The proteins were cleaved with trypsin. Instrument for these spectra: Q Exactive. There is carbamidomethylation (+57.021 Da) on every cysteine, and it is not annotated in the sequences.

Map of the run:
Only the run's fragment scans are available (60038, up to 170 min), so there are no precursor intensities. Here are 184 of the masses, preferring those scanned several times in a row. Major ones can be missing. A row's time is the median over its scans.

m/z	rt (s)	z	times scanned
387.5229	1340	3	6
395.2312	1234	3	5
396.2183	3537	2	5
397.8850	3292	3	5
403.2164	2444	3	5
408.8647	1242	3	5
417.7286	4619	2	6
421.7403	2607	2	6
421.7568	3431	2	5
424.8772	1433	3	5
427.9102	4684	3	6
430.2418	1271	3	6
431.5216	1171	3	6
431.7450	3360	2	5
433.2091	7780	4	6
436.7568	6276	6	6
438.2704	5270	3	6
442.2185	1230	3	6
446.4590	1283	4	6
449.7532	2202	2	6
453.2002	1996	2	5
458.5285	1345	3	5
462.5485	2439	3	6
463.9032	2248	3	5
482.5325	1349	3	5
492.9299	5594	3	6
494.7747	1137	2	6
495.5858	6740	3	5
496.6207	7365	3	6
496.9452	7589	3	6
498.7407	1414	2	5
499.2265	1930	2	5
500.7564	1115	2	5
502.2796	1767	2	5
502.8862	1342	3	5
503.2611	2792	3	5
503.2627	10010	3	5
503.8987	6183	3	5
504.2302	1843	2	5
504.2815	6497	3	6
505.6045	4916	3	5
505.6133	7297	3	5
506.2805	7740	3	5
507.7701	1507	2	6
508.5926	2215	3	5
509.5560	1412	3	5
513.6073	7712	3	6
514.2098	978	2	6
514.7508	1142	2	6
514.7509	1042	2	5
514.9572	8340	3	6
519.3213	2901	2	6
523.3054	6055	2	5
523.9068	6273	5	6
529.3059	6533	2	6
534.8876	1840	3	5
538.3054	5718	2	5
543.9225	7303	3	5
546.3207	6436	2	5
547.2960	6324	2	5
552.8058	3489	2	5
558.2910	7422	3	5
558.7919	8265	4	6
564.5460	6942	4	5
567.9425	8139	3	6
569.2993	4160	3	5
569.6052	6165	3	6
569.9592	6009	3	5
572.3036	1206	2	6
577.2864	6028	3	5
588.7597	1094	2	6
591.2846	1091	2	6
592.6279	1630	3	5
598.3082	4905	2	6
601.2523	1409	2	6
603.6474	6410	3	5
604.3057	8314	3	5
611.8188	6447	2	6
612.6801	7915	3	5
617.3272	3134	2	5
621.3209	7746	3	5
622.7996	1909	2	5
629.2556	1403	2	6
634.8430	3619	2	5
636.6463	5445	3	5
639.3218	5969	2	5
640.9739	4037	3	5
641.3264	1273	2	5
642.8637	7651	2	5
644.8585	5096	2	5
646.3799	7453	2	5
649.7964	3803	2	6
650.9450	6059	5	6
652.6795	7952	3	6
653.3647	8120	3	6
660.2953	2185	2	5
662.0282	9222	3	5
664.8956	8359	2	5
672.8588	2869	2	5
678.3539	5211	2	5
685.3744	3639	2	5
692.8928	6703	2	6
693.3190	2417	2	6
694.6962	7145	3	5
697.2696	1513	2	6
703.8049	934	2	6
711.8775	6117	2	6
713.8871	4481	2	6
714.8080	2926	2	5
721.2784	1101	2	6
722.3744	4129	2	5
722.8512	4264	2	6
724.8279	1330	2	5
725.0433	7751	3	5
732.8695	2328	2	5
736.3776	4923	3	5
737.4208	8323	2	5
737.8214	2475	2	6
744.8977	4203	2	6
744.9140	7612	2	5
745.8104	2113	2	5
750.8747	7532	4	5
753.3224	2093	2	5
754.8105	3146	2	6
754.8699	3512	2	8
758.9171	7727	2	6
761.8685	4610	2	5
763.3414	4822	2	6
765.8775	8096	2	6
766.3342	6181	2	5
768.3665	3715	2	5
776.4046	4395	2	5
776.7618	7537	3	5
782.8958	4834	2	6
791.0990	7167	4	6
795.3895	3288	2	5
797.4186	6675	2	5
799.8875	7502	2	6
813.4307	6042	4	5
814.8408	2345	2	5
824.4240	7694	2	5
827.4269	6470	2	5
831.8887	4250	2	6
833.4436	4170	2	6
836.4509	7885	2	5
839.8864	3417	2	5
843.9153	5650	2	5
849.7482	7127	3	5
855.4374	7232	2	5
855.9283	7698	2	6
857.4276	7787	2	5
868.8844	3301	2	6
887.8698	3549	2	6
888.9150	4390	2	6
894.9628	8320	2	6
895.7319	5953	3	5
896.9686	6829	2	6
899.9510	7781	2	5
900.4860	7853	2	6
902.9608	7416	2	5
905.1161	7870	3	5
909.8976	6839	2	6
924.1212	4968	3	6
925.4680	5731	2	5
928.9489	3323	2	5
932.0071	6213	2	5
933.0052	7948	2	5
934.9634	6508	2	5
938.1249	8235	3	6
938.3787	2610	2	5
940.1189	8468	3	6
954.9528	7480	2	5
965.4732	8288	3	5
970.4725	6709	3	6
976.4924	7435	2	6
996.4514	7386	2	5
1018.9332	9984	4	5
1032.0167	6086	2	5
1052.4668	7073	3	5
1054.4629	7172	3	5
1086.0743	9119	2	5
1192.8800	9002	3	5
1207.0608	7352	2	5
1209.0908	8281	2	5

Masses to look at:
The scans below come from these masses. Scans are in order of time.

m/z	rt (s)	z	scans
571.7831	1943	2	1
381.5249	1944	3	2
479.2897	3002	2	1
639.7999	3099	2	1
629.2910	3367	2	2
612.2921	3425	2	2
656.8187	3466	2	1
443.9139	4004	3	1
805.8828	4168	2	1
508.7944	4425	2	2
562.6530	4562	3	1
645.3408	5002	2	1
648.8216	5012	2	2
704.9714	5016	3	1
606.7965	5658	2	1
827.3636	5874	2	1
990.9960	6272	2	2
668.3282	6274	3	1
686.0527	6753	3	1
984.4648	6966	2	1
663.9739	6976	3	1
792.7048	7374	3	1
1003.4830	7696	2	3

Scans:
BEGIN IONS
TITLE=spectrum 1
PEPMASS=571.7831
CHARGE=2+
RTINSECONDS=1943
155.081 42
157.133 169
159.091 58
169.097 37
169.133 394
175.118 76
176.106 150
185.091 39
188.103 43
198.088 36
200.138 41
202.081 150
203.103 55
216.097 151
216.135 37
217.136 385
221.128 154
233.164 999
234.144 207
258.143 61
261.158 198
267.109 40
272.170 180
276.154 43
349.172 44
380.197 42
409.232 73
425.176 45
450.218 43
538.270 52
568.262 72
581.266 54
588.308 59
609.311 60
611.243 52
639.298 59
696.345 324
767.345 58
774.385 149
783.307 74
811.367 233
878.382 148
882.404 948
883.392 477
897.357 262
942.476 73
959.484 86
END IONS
Annotation: y1 = 175.118, a2 = 233.164, b2 = 261.158, internal EH = 267.109, y2 = 272.170, y3 = 409.232, internal SAEH = 425.176, y4 = 538.270, y5 = 609.311, y6 = 696.345, y7 = 811.367, y8 = 882.404
Peptide matches:
1) FIADSAEHPR: very high, 99%

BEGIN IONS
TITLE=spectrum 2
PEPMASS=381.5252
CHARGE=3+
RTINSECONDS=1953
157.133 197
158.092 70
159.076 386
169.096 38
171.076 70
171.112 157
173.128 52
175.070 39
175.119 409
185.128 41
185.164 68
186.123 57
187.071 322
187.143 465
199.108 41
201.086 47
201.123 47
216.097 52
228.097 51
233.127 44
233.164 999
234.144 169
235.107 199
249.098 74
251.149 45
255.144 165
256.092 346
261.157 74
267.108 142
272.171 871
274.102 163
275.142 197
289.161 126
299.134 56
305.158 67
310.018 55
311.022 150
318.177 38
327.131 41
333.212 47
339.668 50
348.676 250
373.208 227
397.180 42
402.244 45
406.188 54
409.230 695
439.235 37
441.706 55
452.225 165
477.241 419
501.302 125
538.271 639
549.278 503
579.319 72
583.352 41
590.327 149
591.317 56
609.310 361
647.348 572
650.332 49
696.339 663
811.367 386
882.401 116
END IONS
The same neutral mass as scan 1, in a different charge state and at about the same time. The peaks in common include scan 1's y1, y2, y3, y4, y5, y6, y7 and y8.
Annotation: internal IA-CO = 157.133, y1-NH3 = 158.092, internal SA = 159.076, y1 = 175.119, internal IA = 185.128, internal AD = 187.071, internal AE = 201.086, a2 = 233.164, internal EH-H2O = 249.098, y2-NH3 = 255.144, internal ADS-H2O = 256.092, b2 = 261.157, internal EH = 267.108, y2 = 272.171, internal ADS = 274.102, y5++ = 305.158, y6-H2O++ = 339.668, y6++ = 348.676, y7-H2O++ = 397.180, y7++ = 406.188, y3 = 409.230, y8++ = 441.706, y4 = 538.271, y5 = 609.310, y6 = 696.339, y7 = 811.367, y8 = 882.401
Peptide matches:
1) FIADSAEHPR: very high, 99%

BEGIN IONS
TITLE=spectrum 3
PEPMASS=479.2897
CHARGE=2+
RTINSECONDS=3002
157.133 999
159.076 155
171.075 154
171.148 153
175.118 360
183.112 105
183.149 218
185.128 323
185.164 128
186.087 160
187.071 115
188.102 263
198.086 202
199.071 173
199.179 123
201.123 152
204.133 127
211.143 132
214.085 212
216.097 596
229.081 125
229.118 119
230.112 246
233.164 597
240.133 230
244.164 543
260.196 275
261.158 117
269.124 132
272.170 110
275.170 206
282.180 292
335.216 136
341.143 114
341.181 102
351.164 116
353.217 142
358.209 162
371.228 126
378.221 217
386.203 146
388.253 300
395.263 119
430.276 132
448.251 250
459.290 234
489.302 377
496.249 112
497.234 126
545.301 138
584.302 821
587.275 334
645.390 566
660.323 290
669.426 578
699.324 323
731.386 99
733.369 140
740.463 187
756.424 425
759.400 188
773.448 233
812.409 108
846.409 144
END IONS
Annotation: a2 = 188.102, b2-H2O = 198.086, b2-NH3 = 199.071, y2 = 204.133, b2 = 216.097, b3-H2O = 269.124, y3 = 275.170, internal API = 282.180, y7++ = 335.216, internal APIA = 353.217, y4-NH3 = 371.228, y4 = 388.253, internal PIAL = 395.263, y5 = 459.290, y7 = 669.426, y8 = 740.463
Peptide matches:
1) NTAPIALAGK via the M+2 peak: high, 90%

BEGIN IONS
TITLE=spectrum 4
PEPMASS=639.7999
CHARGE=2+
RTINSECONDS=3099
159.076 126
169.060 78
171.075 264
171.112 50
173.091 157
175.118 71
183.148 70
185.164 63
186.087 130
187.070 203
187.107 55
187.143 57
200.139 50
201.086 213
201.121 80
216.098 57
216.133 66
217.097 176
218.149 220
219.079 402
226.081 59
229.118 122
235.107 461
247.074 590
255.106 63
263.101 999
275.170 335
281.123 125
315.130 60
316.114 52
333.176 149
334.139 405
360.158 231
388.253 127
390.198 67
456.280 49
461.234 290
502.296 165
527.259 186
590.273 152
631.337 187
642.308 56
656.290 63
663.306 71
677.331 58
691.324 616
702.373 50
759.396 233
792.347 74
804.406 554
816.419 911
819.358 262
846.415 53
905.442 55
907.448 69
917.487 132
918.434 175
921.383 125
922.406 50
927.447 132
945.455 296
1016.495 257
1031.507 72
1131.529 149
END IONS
Annotation: internal DA-CO = 159.076, internal IG = 171.112, internal AE-CO = 173.091, internal GGA = 186.087, internal DA = 187.070, y2-H2O = 200.139, internal AE = 201.086, y2-NH3 = 201.121, y2 = 218.149, a2 = 235.107, b2 = 263.101, y3 = 275.170, internal AEN = 315.130, internal DAE = 316.114, b3 = 334.139, y4 = 388.253, y5 = 502.296, y6 = 631.337, y7 = 702.373, y8 = 759.396, y9 = 816.419, y10-H2O = 927.447, y10 = 945.455, y11 = 1016.495, y12 = 1131.529
Peptide matches:
1) FDAEGGAENIGAK: very high, 99%

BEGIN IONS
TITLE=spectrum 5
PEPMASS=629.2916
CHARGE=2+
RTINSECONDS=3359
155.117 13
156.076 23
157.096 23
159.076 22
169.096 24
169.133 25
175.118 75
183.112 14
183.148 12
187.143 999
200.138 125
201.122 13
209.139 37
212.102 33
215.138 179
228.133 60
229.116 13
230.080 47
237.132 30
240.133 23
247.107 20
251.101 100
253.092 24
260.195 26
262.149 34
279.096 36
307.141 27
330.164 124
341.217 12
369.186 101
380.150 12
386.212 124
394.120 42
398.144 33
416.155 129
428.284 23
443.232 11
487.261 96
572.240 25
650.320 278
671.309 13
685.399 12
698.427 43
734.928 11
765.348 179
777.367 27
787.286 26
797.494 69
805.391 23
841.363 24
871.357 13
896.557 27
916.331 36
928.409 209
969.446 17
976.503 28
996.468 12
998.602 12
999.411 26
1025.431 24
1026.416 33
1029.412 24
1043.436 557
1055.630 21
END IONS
Annotation: y1 = 175.118, a2 = 187.143, internal ID-CO = 201.122, internal PN = 212.102, b2 = 215.138, internal ID = 229.116, internal DY-CO = 251.101, internal DY = 279.096, b3 = 330.164, y3-NH3 = 369.186, y3 = 386.212, internal DYD = 394.120, y4 = 487.261, y5 = 650.320, y6 = 765.348, y7 = 928.409, y8-H2O = 1025.431, y8-NH3 = 1026.416, y8 = 1043.436
Peptide matches:
1) TIDYDYTPNR: very high, 99%

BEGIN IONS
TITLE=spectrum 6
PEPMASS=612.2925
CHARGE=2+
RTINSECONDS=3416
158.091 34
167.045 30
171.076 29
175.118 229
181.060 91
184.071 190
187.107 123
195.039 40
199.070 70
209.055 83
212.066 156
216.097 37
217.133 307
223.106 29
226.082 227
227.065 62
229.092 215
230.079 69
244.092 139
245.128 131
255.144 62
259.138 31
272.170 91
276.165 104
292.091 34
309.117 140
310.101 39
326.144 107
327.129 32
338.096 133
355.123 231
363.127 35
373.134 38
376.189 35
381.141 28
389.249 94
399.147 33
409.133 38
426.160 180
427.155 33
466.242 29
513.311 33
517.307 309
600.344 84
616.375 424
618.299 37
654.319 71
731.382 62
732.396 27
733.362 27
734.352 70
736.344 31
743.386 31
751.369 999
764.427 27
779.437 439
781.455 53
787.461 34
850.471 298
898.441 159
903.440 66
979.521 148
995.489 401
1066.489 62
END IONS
Annotation: y1-NH3 = 158.091, y1 = 175.118, b2-NH3 = 212.066, b2 = 229.092, b3-NH3 = 309.117, b3 = 326.144, y6++ = 376.189, y3 = 466.242, y5 = 654.319, y6-H2O = 733.362, y6 = 751.369, y7 = 898.441, y8 = 995.489
Peptide matches:
1) NNPFPSTYQR: very high, 99%

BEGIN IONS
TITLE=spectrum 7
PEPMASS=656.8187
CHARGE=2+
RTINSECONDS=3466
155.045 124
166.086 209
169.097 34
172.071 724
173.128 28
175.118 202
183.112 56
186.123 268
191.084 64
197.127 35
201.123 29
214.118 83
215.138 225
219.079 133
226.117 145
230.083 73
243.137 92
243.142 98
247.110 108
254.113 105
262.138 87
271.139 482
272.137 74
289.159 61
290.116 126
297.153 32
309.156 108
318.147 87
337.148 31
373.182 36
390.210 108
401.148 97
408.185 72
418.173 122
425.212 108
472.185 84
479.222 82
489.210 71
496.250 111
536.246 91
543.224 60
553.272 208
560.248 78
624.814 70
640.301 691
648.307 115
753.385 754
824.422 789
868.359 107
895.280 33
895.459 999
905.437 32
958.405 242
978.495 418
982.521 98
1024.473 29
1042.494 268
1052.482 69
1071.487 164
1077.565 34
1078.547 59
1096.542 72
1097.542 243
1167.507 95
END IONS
Annotation: b2-NH3 = 155.045, b2 = 172.071, internal LS-CO = 173.128, y1 = 175.118, internal LS-H2O = 183.112, internal NV-CO = 186.123, internal M(ox)A-CO = 191.084, internal LS = 201.123, internal NV = 214.118, internal M(ox)A = 219.079, a3 = 243.142, internal VM(ox) = 247.110, b3-NH3 = 254.113, b3 = 271.139, y2-NH3 = 272.137, y2 = 289.159, internal M(ox)AA = 290.116, internal VM(ox)A = 318.147, y3-NH3 = 373.182, y3 = 390.210, b4-NH3 = 401.148, b4 = 418.173, b5-CH4SO = 425.212, b5-NH3 = 472.185, b5 = 489.210, b6-CH4SO = 496.250, y4-NH3 = 536.246, b6-NH3 = 543.224, y4 = 553.272, b6 = 560.248, prec-CH4SO++ = 624.814, y5 = 640.301, prec-NH3++ = 648.307, y6 = 753.385, y7 = 824.422, y8 = 895.459, y9-CH4SO = 978.495, b10 = 1024.473, y9 = 1042.494, y10-CH4SO = 1077.565
Peptide matches:
1) GNVM(ox)AALSYTNR: very high, 99%

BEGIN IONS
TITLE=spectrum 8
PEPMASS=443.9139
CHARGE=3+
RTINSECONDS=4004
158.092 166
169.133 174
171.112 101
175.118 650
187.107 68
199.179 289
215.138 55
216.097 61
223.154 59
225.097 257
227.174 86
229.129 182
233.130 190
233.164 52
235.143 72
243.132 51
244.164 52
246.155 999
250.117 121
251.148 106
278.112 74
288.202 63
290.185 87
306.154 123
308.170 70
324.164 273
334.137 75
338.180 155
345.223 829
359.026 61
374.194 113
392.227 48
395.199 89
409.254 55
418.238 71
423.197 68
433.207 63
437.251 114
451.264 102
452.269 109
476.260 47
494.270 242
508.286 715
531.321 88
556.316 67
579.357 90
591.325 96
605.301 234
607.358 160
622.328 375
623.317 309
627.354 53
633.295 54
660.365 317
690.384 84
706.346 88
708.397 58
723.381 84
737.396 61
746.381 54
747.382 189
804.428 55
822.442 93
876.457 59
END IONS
Annotation: y1-NH3 = 158.092, internal LG = 171.112, y1 = 175.118, b2 = 187.107, internal LT = 215.138, internal TN = 216.097, internal HL-CO = 223.154, internal SH = 225.097, y2-NH3 = 229.129, y2 = 246.155, internal NY-CO = 250.117, internal HL = 251.148, internal NY = 278.112, b3-H2O = 306.154, internal HLG = 308.170, b3 = 324.164, internal SHL = 338.180, y3 = 345.223, internal SHLG = 395.199, a4 = 409.254, b4 = 437.251, b5-H2O = 476.260, b5 = 494.270, y4 = 508.286, a6 = 579.357, y5-NH3 = 605.301, b6 = 607.358, y5 = 622.328, b7-H2O = 690.384, y6-NH3 = 706.346, b7 = 708.397, y6 = 723.381, b8-H2O = 804.428, b8 = 822.442, y8-NH3 = 876.457
Peptide matches:
1) VSHLGLTNYVAR: very high, 99%

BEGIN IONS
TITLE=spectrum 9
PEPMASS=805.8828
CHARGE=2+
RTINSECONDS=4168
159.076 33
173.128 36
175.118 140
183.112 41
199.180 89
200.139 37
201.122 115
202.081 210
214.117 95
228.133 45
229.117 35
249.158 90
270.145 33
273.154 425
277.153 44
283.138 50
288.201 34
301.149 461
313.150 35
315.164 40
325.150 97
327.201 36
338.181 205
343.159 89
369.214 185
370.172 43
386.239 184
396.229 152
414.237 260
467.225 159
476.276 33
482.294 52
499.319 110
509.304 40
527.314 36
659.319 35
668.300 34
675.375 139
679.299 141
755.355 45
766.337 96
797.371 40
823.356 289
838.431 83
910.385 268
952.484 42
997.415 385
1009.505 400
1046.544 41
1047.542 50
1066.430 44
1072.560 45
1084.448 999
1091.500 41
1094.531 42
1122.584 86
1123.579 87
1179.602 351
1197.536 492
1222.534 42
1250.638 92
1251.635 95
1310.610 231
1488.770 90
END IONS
Annotation: internal LS-CO = 173.128, y1 = 175.118, internal LS-H2O = 183.112, internal LS = 201.122, b3 = 202.081, internal GGV = 214.117, a4 = 273.154, b4-H2O = 283.138, b4 = 301.149, internal GGVL = 327.201, y2 = 338.181, a5 = 386.239, b5-H2O = 396.229, b5 = 414.237, y3 = 467.225, a6 = 499.319, b6-H2O = 509.304, b6 = 527.314, y5 = 679.299, y6 = 766.337, prec-NH3++ = 797.371, y7 = 823.356, y8 = 910.385, y9 = 997.415, y10-H2O = 1066.430, y10 = 1084.448, y11 = 1197.536, y12 = 1310.610
Peptide matches:
1) SGGVLLSSSGSPDEYR: very high, 99%

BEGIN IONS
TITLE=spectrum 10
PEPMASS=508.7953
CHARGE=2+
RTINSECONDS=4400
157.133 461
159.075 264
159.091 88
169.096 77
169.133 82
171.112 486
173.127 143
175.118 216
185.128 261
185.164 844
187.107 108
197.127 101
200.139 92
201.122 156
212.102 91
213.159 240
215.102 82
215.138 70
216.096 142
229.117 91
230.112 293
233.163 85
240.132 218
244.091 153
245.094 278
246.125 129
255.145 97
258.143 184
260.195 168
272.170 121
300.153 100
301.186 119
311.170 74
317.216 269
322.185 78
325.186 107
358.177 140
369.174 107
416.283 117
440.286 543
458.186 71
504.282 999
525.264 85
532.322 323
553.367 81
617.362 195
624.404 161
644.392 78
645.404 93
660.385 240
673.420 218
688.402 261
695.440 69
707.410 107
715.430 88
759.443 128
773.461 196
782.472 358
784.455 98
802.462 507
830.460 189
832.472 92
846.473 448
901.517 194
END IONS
Annotation: a2 = 157.133, b2 = 185.128, y2 = 260.195, b3 = 300.153, y6 = 644.392, y7 = 715.430, y8 = 830.460
Peptide matches:
1) LADAGVDIIK via the M+2 peak: moderate, 65%

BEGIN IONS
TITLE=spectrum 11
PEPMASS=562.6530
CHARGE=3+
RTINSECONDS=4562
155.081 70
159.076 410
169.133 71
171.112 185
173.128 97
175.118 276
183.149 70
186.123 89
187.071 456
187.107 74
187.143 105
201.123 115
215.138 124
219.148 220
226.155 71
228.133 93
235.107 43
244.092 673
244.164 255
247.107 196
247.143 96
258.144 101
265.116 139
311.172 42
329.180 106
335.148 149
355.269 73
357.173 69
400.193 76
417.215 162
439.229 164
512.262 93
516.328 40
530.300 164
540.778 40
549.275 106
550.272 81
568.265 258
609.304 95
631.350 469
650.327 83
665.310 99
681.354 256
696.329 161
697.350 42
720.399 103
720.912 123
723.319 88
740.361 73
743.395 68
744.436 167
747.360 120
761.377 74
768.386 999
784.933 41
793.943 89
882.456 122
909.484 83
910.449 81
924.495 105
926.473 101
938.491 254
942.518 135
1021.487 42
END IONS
Annotation: y1 = 175.118, a2 = 219.148, b2 = 247.143, internal TIN-H2O = 311.172, internal TIN = 329.180, y3-NH3 = 400.193, y3 = 417.215, b4 = 516.328, y4 = 530.300, y5 = 631.350, y13++ = 720.399, y6 = 744.436, y14-H2O++ = 784.933, y14++ = 793.943, b9-H2O = 924.495, b9 = 942.518
Peptide matches:
1) VFLRPGNGTITINQR: very high, 99%

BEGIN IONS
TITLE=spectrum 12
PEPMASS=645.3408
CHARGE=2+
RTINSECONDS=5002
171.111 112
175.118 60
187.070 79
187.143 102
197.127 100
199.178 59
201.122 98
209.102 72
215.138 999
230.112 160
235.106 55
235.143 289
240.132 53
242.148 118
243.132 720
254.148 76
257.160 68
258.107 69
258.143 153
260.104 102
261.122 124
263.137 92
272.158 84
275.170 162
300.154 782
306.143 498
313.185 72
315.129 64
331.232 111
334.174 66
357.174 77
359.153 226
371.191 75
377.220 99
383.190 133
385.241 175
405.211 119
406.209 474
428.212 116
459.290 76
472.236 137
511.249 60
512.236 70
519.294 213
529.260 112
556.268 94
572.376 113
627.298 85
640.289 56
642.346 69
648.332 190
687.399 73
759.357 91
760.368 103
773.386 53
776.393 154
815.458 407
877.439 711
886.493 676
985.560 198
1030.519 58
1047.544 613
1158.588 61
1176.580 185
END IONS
Annotation: internal GI = 171.111, internal EG = 187.070, a2 = 215.138, internal TQ = 230.112, b2 = 243.132, y2-H2O = 257.160, internal QE = 258.107, y2-NH3 = 258.143, internal MQ = 260.104, a3 = 272.158, y2 = 275.170, b3 = 300.154, internal TQE = 359.153, internal QEI = 371.191, y3 = 406.209, internal ITQE = 472.236, y4 = 519.294, b6 = 642.346, y5 = 648.332, y6 = 776.393, y7 = 877.439, y9-NH3 = 1030.519, y9 = 1047.544, y10 = 1176.580
Peptide matches:
1) IEGITQEIMQK: very high, 99%
Probably mixed in: AAYVAGADLQALK (2+, m/z 645.86): b3 = 306.143, y3 = 331.232, b4 = 405.211, y4 = 459.290, y5 = 572.376, y6 = 687.399, y8 = 815.458, y9 = 886.493, y10 = 985.560

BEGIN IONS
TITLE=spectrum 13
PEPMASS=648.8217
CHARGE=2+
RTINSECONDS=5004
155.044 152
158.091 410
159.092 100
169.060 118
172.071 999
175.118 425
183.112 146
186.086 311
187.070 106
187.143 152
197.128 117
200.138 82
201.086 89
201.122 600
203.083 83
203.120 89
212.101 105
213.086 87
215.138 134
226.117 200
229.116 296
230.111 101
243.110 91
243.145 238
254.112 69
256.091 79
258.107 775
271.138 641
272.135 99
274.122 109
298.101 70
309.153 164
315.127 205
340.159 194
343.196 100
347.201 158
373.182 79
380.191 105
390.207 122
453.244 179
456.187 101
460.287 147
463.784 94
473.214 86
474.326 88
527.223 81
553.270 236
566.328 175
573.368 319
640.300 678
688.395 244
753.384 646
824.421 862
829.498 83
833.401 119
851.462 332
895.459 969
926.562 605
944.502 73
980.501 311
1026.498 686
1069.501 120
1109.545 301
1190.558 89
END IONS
Relative to scan 7, this peptide measures about 15.99 Da lighter. Recurring here: that scan's b3, y1, y3, y4, y5, y6, y7 and y8. Moved by the same mass: scan 7's b5 to 473.214, y9 to 1026.498.
Annotation: b2-NH3 = 155.044, y1-NH3 = 158.091, b2 = 172.071, y1 = 175.118, internal LS-H2O = 183.112, internal LS = 201.122, internal MA = 203.083, a3 = 243.145, b3-NH3 = 254.112, b3 = 271.138, y2-NH3 = 272.135, internal MAA = 274.122, internal AALS = 343.196, y3-NH3 = 373.182, y3 = 390.207, b5-NH3 = 456.187, b5 = 473.214, b6-NH3 = 527.223, y4 = 553.270, y5 = 640.300, y6 = 753.384, y7 = 824.421, y8 = 895.459, y9 = 1026.498
Peptide matches:
1) GNVMAALSYTNR: very high, 99%

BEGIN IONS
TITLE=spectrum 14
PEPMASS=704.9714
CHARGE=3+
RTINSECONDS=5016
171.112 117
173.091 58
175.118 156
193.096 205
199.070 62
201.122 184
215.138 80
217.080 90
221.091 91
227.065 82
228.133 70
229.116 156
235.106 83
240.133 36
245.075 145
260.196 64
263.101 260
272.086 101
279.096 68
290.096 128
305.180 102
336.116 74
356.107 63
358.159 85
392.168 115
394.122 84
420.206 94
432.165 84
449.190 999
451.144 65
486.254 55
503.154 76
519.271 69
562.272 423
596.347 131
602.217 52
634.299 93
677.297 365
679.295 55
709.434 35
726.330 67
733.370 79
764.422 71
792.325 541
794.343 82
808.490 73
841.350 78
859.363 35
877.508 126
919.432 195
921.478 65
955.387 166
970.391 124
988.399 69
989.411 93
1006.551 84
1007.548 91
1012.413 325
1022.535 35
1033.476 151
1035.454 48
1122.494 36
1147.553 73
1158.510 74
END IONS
Annotation: none
Peptide matches: unknown

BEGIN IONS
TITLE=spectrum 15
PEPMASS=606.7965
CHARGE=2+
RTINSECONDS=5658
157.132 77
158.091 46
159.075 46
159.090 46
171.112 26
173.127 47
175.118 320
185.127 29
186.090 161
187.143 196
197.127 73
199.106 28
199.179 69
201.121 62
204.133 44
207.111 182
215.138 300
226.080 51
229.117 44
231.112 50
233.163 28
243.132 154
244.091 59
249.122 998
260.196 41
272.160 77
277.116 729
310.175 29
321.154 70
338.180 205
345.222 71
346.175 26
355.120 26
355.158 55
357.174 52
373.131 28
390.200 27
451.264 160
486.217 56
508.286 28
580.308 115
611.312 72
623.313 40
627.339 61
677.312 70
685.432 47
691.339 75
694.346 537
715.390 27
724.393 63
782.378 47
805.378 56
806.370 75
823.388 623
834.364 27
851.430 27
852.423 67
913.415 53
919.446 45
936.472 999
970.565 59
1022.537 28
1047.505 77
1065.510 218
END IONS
Annotation: y1-NH3 = 158.091, y1 = 175.118, internal EL-CO = 215.138, internal EN-H2O = 226.080, internal EL = 243.132, internal EN = 244.091, a2 = 249.122, b2 = 277.116, y2-NH3 = 321.154, y2 = 338.180, internal ENE-H2O = 355.120, internal LEN = 357.174, internal ENE = 373.131, b3 = 390.200, y3 = 451.264, internal ELEN = 486.217, y4 = 580.308, y5 = 694.346, y6-H2O = 805.378, y6 = 823.388, y7-NH3 = 919.446, y7 = 936.472, y8-H2O = 1047.505, y8 = 1065.510
Peptide matches:
1) FELENELYR: very high, 99%

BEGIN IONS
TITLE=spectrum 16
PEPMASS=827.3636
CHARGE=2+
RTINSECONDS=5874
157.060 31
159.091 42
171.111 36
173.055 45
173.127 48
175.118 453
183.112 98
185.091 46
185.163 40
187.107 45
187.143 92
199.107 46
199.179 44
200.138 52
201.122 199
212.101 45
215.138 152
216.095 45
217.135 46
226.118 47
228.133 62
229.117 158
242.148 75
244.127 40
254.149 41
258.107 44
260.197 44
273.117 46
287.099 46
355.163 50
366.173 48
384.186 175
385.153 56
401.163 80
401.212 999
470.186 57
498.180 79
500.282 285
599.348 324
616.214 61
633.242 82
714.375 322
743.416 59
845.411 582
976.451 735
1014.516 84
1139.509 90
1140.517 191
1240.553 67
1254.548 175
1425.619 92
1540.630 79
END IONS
Annotation: internal DG = 173.055, y1 = 175.118, a2 = 201.122, b2 = 229.117, internal GDN = 287.099, y3-NH3 = 384.186, b4 = 401.163, y3 = 401.212, b5-NH3 = 498.180, y4 = 500.282, y5 = 599.348, y6 = 714.375, y7 = 845.411, y8 = 976.451, y9 = 1139.509, y12 = 1425.619, y13 = 1540.630
Peptide matches:
1) IDGDNYMMDVVPER: very high, 99%

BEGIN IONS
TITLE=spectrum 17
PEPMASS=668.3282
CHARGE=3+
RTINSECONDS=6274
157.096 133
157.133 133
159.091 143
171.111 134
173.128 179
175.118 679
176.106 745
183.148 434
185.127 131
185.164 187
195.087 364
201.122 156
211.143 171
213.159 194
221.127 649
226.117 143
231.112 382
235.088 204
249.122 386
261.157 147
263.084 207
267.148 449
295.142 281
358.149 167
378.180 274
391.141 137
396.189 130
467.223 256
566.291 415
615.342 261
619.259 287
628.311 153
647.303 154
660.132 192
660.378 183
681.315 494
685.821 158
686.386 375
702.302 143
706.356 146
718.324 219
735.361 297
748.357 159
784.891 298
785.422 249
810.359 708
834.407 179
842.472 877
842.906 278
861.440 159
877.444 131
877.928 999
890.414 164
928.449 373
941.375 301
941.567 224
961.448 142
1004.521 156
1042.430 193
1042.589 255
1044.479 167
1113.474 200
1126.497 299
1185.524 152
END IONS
Annotation: none
Peptide matches: not identified

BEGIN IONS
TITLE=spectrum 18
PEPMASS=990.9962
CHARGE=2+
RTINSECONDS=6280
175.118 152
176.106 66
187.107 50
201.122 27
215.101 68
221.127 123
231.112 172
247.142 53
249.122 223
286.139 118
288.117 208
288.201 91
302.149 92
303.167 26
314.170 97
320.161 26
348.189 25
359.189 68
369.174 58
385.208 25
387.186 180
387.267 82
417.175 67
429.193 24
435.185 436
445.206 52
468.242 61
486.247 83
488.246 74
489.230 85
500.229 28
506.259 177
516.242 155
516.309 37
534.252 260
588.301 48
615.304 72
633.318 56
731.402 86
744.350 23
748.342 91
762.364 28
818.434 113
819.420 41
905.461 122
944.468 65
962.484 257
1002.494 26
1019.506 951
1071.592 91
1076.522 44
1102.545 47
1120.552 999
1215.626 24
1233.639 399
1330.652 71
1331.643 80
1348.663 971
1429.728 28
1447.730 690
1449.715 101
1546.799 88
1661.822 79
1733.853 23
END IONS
Annotation: y1 = 175.118, internal DV-CO = 187.107, internal DV = 215.101, a2 = 221.127, b2-H2O = 231.112, b2 = 249.122, internal ADV = 286.139, internal TAD = 288.117, y2 = 288.201, b3-H2O = 302.149, internal DVV = 314.170, b3 = 320.161, internal ADVV = 385.208, internal TADV = 387.186, y3 = 387.267, b4-H2O = 417.175, internal DVVD = 429.193, b4 = 435.185, a5 = 506.259, b5-H2O = 516.242, y4 = 516.309, b5 = 534.252, b6-H2O = 615.304, b6 = 633.318, y6 = 731.402, b7 = 748.342, y7 = 818.434, y8 = 905.461, b9-H2O = 944.468, b9 = 962.484, b10 = 1019.506, b11 = 1076.522, y11-H2O = 1102.545, y11 = 1120.552, y12-H2O = 1215.626, y12 = 1233.639, y13-H2O = 1330.652, y13-NH3 = 1331.643, y13 = 1348.663, y14-H2O = 1429.728, y14 = 1447.730, y15 = 1546.799, y16 = 1661.822
Peptide matches:
1) FTADVVDLTGGSSSQEVLR: very high, 99%

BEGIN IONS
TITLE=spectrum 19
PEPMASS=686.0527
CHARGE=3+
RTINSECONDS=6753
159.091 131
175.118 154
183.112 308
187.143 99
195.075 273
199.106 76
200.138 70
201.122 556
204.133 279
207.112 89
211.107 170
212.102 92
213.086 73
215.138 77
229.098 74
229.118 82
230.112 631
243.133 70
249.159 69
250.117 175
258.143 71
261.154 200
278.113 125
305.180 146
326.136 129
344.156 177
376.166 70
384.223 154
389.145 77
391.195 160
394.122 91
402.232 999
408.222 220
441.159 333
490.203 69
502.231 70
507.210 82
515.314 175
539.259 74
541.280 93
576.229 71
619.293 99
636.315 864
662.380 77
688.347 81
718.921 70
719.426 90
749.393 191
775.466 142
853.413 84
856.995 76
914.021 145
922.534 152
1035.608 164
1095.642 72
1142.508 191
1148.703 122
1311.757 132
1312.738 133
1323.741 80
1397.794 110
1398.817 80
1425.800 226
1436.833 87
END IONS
Annotation: y2 = 204.133, b2-H2O = 212.102, b2-NH3 = 213.086, b2 = 230.112, y5-H2O++ = 249.159, y3 = 305.180, b3 = 344.156, y4-H2O = 384.223, internal NYL = 391.195, y4 = 402.232, b4 = 507.210, y5 = 515.314, y12++ = 662.380, y13++ = 718.921, y13++ isotope = 719.426, y14++ = 775.466, y15++ = 856.995, y16++ = 914.021, y10 = 1095.642, y12 = 1323.741, y13 = 1436.833
Peptide matches:
1) TQNYLLEVDRPLVIPTGK: very high, 99%

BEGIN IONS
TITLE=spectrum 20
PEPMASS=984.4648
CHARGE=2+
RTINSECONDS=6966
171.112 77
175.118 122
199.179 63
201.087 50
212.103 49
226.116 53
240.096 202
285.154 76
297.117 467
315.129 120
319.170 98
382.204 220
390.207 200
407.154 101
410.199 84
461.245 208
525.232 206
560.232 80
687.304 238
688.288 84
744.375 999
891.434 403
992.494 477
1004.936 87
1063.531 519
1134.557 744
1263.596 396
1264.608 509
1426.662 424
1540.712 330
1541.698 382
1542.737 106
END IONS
Annotation: internal GL = 171.112, y1 = 175.118, internal EA = 201.087, b2-H2O = 240.096, internal GLN = 285.154, b3-H2O = 297.117, b3 = 315.129, y3 = 319.170, y4 = 390.207, internal NYE = 407.154, b4-H2O = 410.199, y5 = 461.245, b5-NH3 = 525.232, b6-H2O = 687.304, b6-NH3 = 688.288, y7 = 744.375, y8 = 891.434, y9 = 992.494, y10 = 1063.531, y11 = 1134.557, y12 = 1263.596, y12 isotope = 1264.608, y13 = 1426.662, y14 = 1540.712
Peptide matches:
1) EQGLNYEAATFPWAASGR: very high, 99%

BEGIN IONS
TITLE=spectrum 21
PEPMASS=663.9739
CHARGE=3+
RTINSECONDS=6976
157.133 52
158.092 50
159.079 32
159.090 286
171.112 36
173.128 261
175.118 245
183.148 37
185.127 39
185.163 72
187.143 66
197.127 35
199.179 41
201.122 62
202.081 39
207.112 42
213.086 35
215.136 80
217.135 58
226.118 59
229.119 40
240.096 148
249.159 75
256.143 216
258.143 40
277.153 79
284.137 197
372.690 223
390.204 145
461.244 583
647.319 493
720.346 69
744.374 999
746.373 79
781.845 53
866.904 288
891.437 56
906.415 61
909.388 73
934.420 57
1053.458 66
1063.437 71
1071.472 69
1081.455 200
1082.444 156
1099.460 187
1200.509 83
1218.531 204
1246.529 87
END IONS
Annotation: y1-NH3 = 158.092, immonium W = 159.090, internal GL = 171.112, y1 = 175.118, b2-H2O = 240.096, internal PW-CO = 256.143, internal PW = 284.137, y7++ = 372.690, y4 = 390.204, y5 = 461.244, y6 = 647.319, y7 = 744.374, y14++ = 781.845, y16++ = 866.904, y8 = 891.437, b10-H2O = 1081.455, b10-NH3 = 1082.444, b10 = 1099.460, a11 = 1218.531, b11 = 1246.529
Peptide matches:
1) EQGLNYEAATFPWAASGR + a sodium ion in place of a proton (+21.982 Da) (site open): low, 40%

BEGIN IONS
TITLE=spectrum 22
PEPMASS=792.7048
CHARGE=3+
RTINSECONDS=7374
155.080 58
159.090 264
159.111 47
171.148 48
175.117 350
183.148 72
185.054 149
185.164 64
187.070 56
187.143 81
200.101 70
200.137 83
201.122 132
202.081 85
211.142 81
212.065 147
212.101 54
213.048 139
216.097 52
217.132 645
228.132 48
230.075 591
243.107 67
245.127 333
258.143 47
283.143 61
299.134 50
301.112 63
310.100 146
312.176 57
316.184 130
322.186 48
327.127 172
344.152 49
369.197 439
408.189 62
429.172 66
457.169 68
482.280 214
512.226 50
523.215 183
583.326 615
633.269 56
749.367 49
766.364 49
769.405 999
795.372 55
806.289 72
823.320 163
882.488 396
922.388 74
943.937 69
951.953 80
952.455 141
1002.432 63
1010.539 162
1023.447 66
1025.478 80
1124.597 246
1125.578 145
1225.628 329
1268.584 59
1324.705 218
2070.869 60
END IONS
Annotation: immonium W = 159.090, y1 = 175.117, internal GE = 187.070, internal VT = 201.122, a2 = 202.081, b2-H2O = 212.065, internal NP = 212.101, b2-NH3 = 213.048, internal TN = 216.097, internal PF-CO = 217.132, b2 = 230.075, internal NQ = 243.107, internal PF = 245.127, a3 = 299.134, internal NGE = 301.112, b3-NH3 = 310.100, y2 = 312.176, b3 = 327.127, internal TNQ = 344.152, y3 = 369.197, internal PFY = 408.189, b4-NH3 = 457.169, y4 = 482.280, internal PFYD = 523.215, y5 = 583.326, y6 = 769.405, y7 = 882.488, y16++ = 951.953, y16++ isotope = 952.455, y8 = 1010.539, y17++ = 1025.478, y9 = 1124.597, y10 = 1225.628, y11 = 1324.705
Peptide matches:
1) DNPFYDNGEVTNQIWTLGHR: very high, 99%

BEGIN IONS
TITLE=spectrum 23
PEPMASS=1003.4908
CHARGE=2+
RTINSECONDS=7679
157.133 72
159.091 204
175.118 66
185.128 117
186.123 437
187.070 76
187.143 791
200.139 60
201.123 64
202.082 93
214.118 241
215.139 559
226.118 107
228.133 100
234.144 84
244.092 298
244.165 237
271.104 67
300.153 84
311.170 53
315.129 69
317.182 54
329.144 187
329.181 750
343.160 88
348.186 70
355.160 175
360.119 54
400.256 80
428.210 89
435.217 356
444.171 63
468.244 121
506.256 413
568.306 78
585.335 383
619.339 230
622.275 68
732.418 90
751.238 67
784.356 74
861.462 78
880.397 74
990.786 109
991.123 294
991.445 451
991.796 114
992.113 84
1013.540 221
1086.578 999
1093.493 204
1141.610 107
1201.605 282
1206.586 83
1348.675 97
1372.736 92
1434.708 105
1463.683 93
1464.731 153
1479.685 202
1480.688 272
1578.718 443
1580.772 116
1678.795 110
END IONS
Annotation: internal LA-CO = 157.133, internal LA = 185.128, internal NV-CO = 186.123, a2 = 187.143, internal IN-CO = 200.139, internal SN = 202.082, internal NV = 214.118, b2 = 215.139, internal PQ = 226.118, internal IN = 228.133, y2 = 234.144, b3-H2O = 311.170, internal NVD = 329.144, b3 = 329.181, y3 = 348.186, internal PQE = 355.160, y4 = 435.217, internal NVDD = 444.171, internal PQEL = 468.244, y5 = 506.256, y6 = 619.339, y7 = 732.418, y8 = 861.462, y10 = 1086.578, y11 = 1201.605, y12 = 1348.675, y13 = 1463.683, y14 = 1578.718
Peptide matches:
1) TINVDDFDPQELLASNSK: very high, 99%

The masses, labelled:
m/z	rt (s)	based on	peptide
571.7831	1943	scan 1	FIADSAEHPR
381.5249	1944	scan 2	FIADSAEHPR
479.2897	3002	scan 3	NTAPIALAGK via the M+2 peak
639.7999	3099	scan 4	FDAEGGAENIGAK
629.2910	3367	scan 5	TIDYDYTPNR
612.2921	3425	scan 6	NNPFPSTYQR
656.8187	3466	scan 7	GNVM(ox)AALSYTNR
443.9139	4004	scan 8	VSHLGLTNYVAR
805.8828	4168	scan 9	SGGVLLSSSGSPDEYR
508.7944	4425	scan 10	LADAGVDIIK via the M+2 peak (uncertain)
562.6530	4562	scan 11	VFLRPGNGTITINQR
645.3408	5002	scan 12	IEGITQEIMQK
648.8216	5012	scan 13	GNVMAALSYTNR
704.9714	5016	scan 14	unknown
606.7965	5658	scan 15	FELENELYR
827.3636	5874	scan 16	IDGDNYMMDVVPER
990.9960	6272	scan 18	FTADVVDLTGGSSSQEVLR
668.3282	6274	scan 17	unknown
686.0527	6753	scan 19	TQNYLLEVDRPLVIPTGK
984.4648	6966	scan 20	EQGLNYEAATFPWAASGR
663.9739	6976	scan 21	EQGLNYEAATFPWAASGR and a sodium ion in place of a proton (+21.982 Da), position not fixed by the fragments (only a guess)
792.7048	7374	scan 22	DNPFYDNGEVTNQIWTLGHR
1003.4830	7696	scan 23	TINVDDFDPQELLASNSK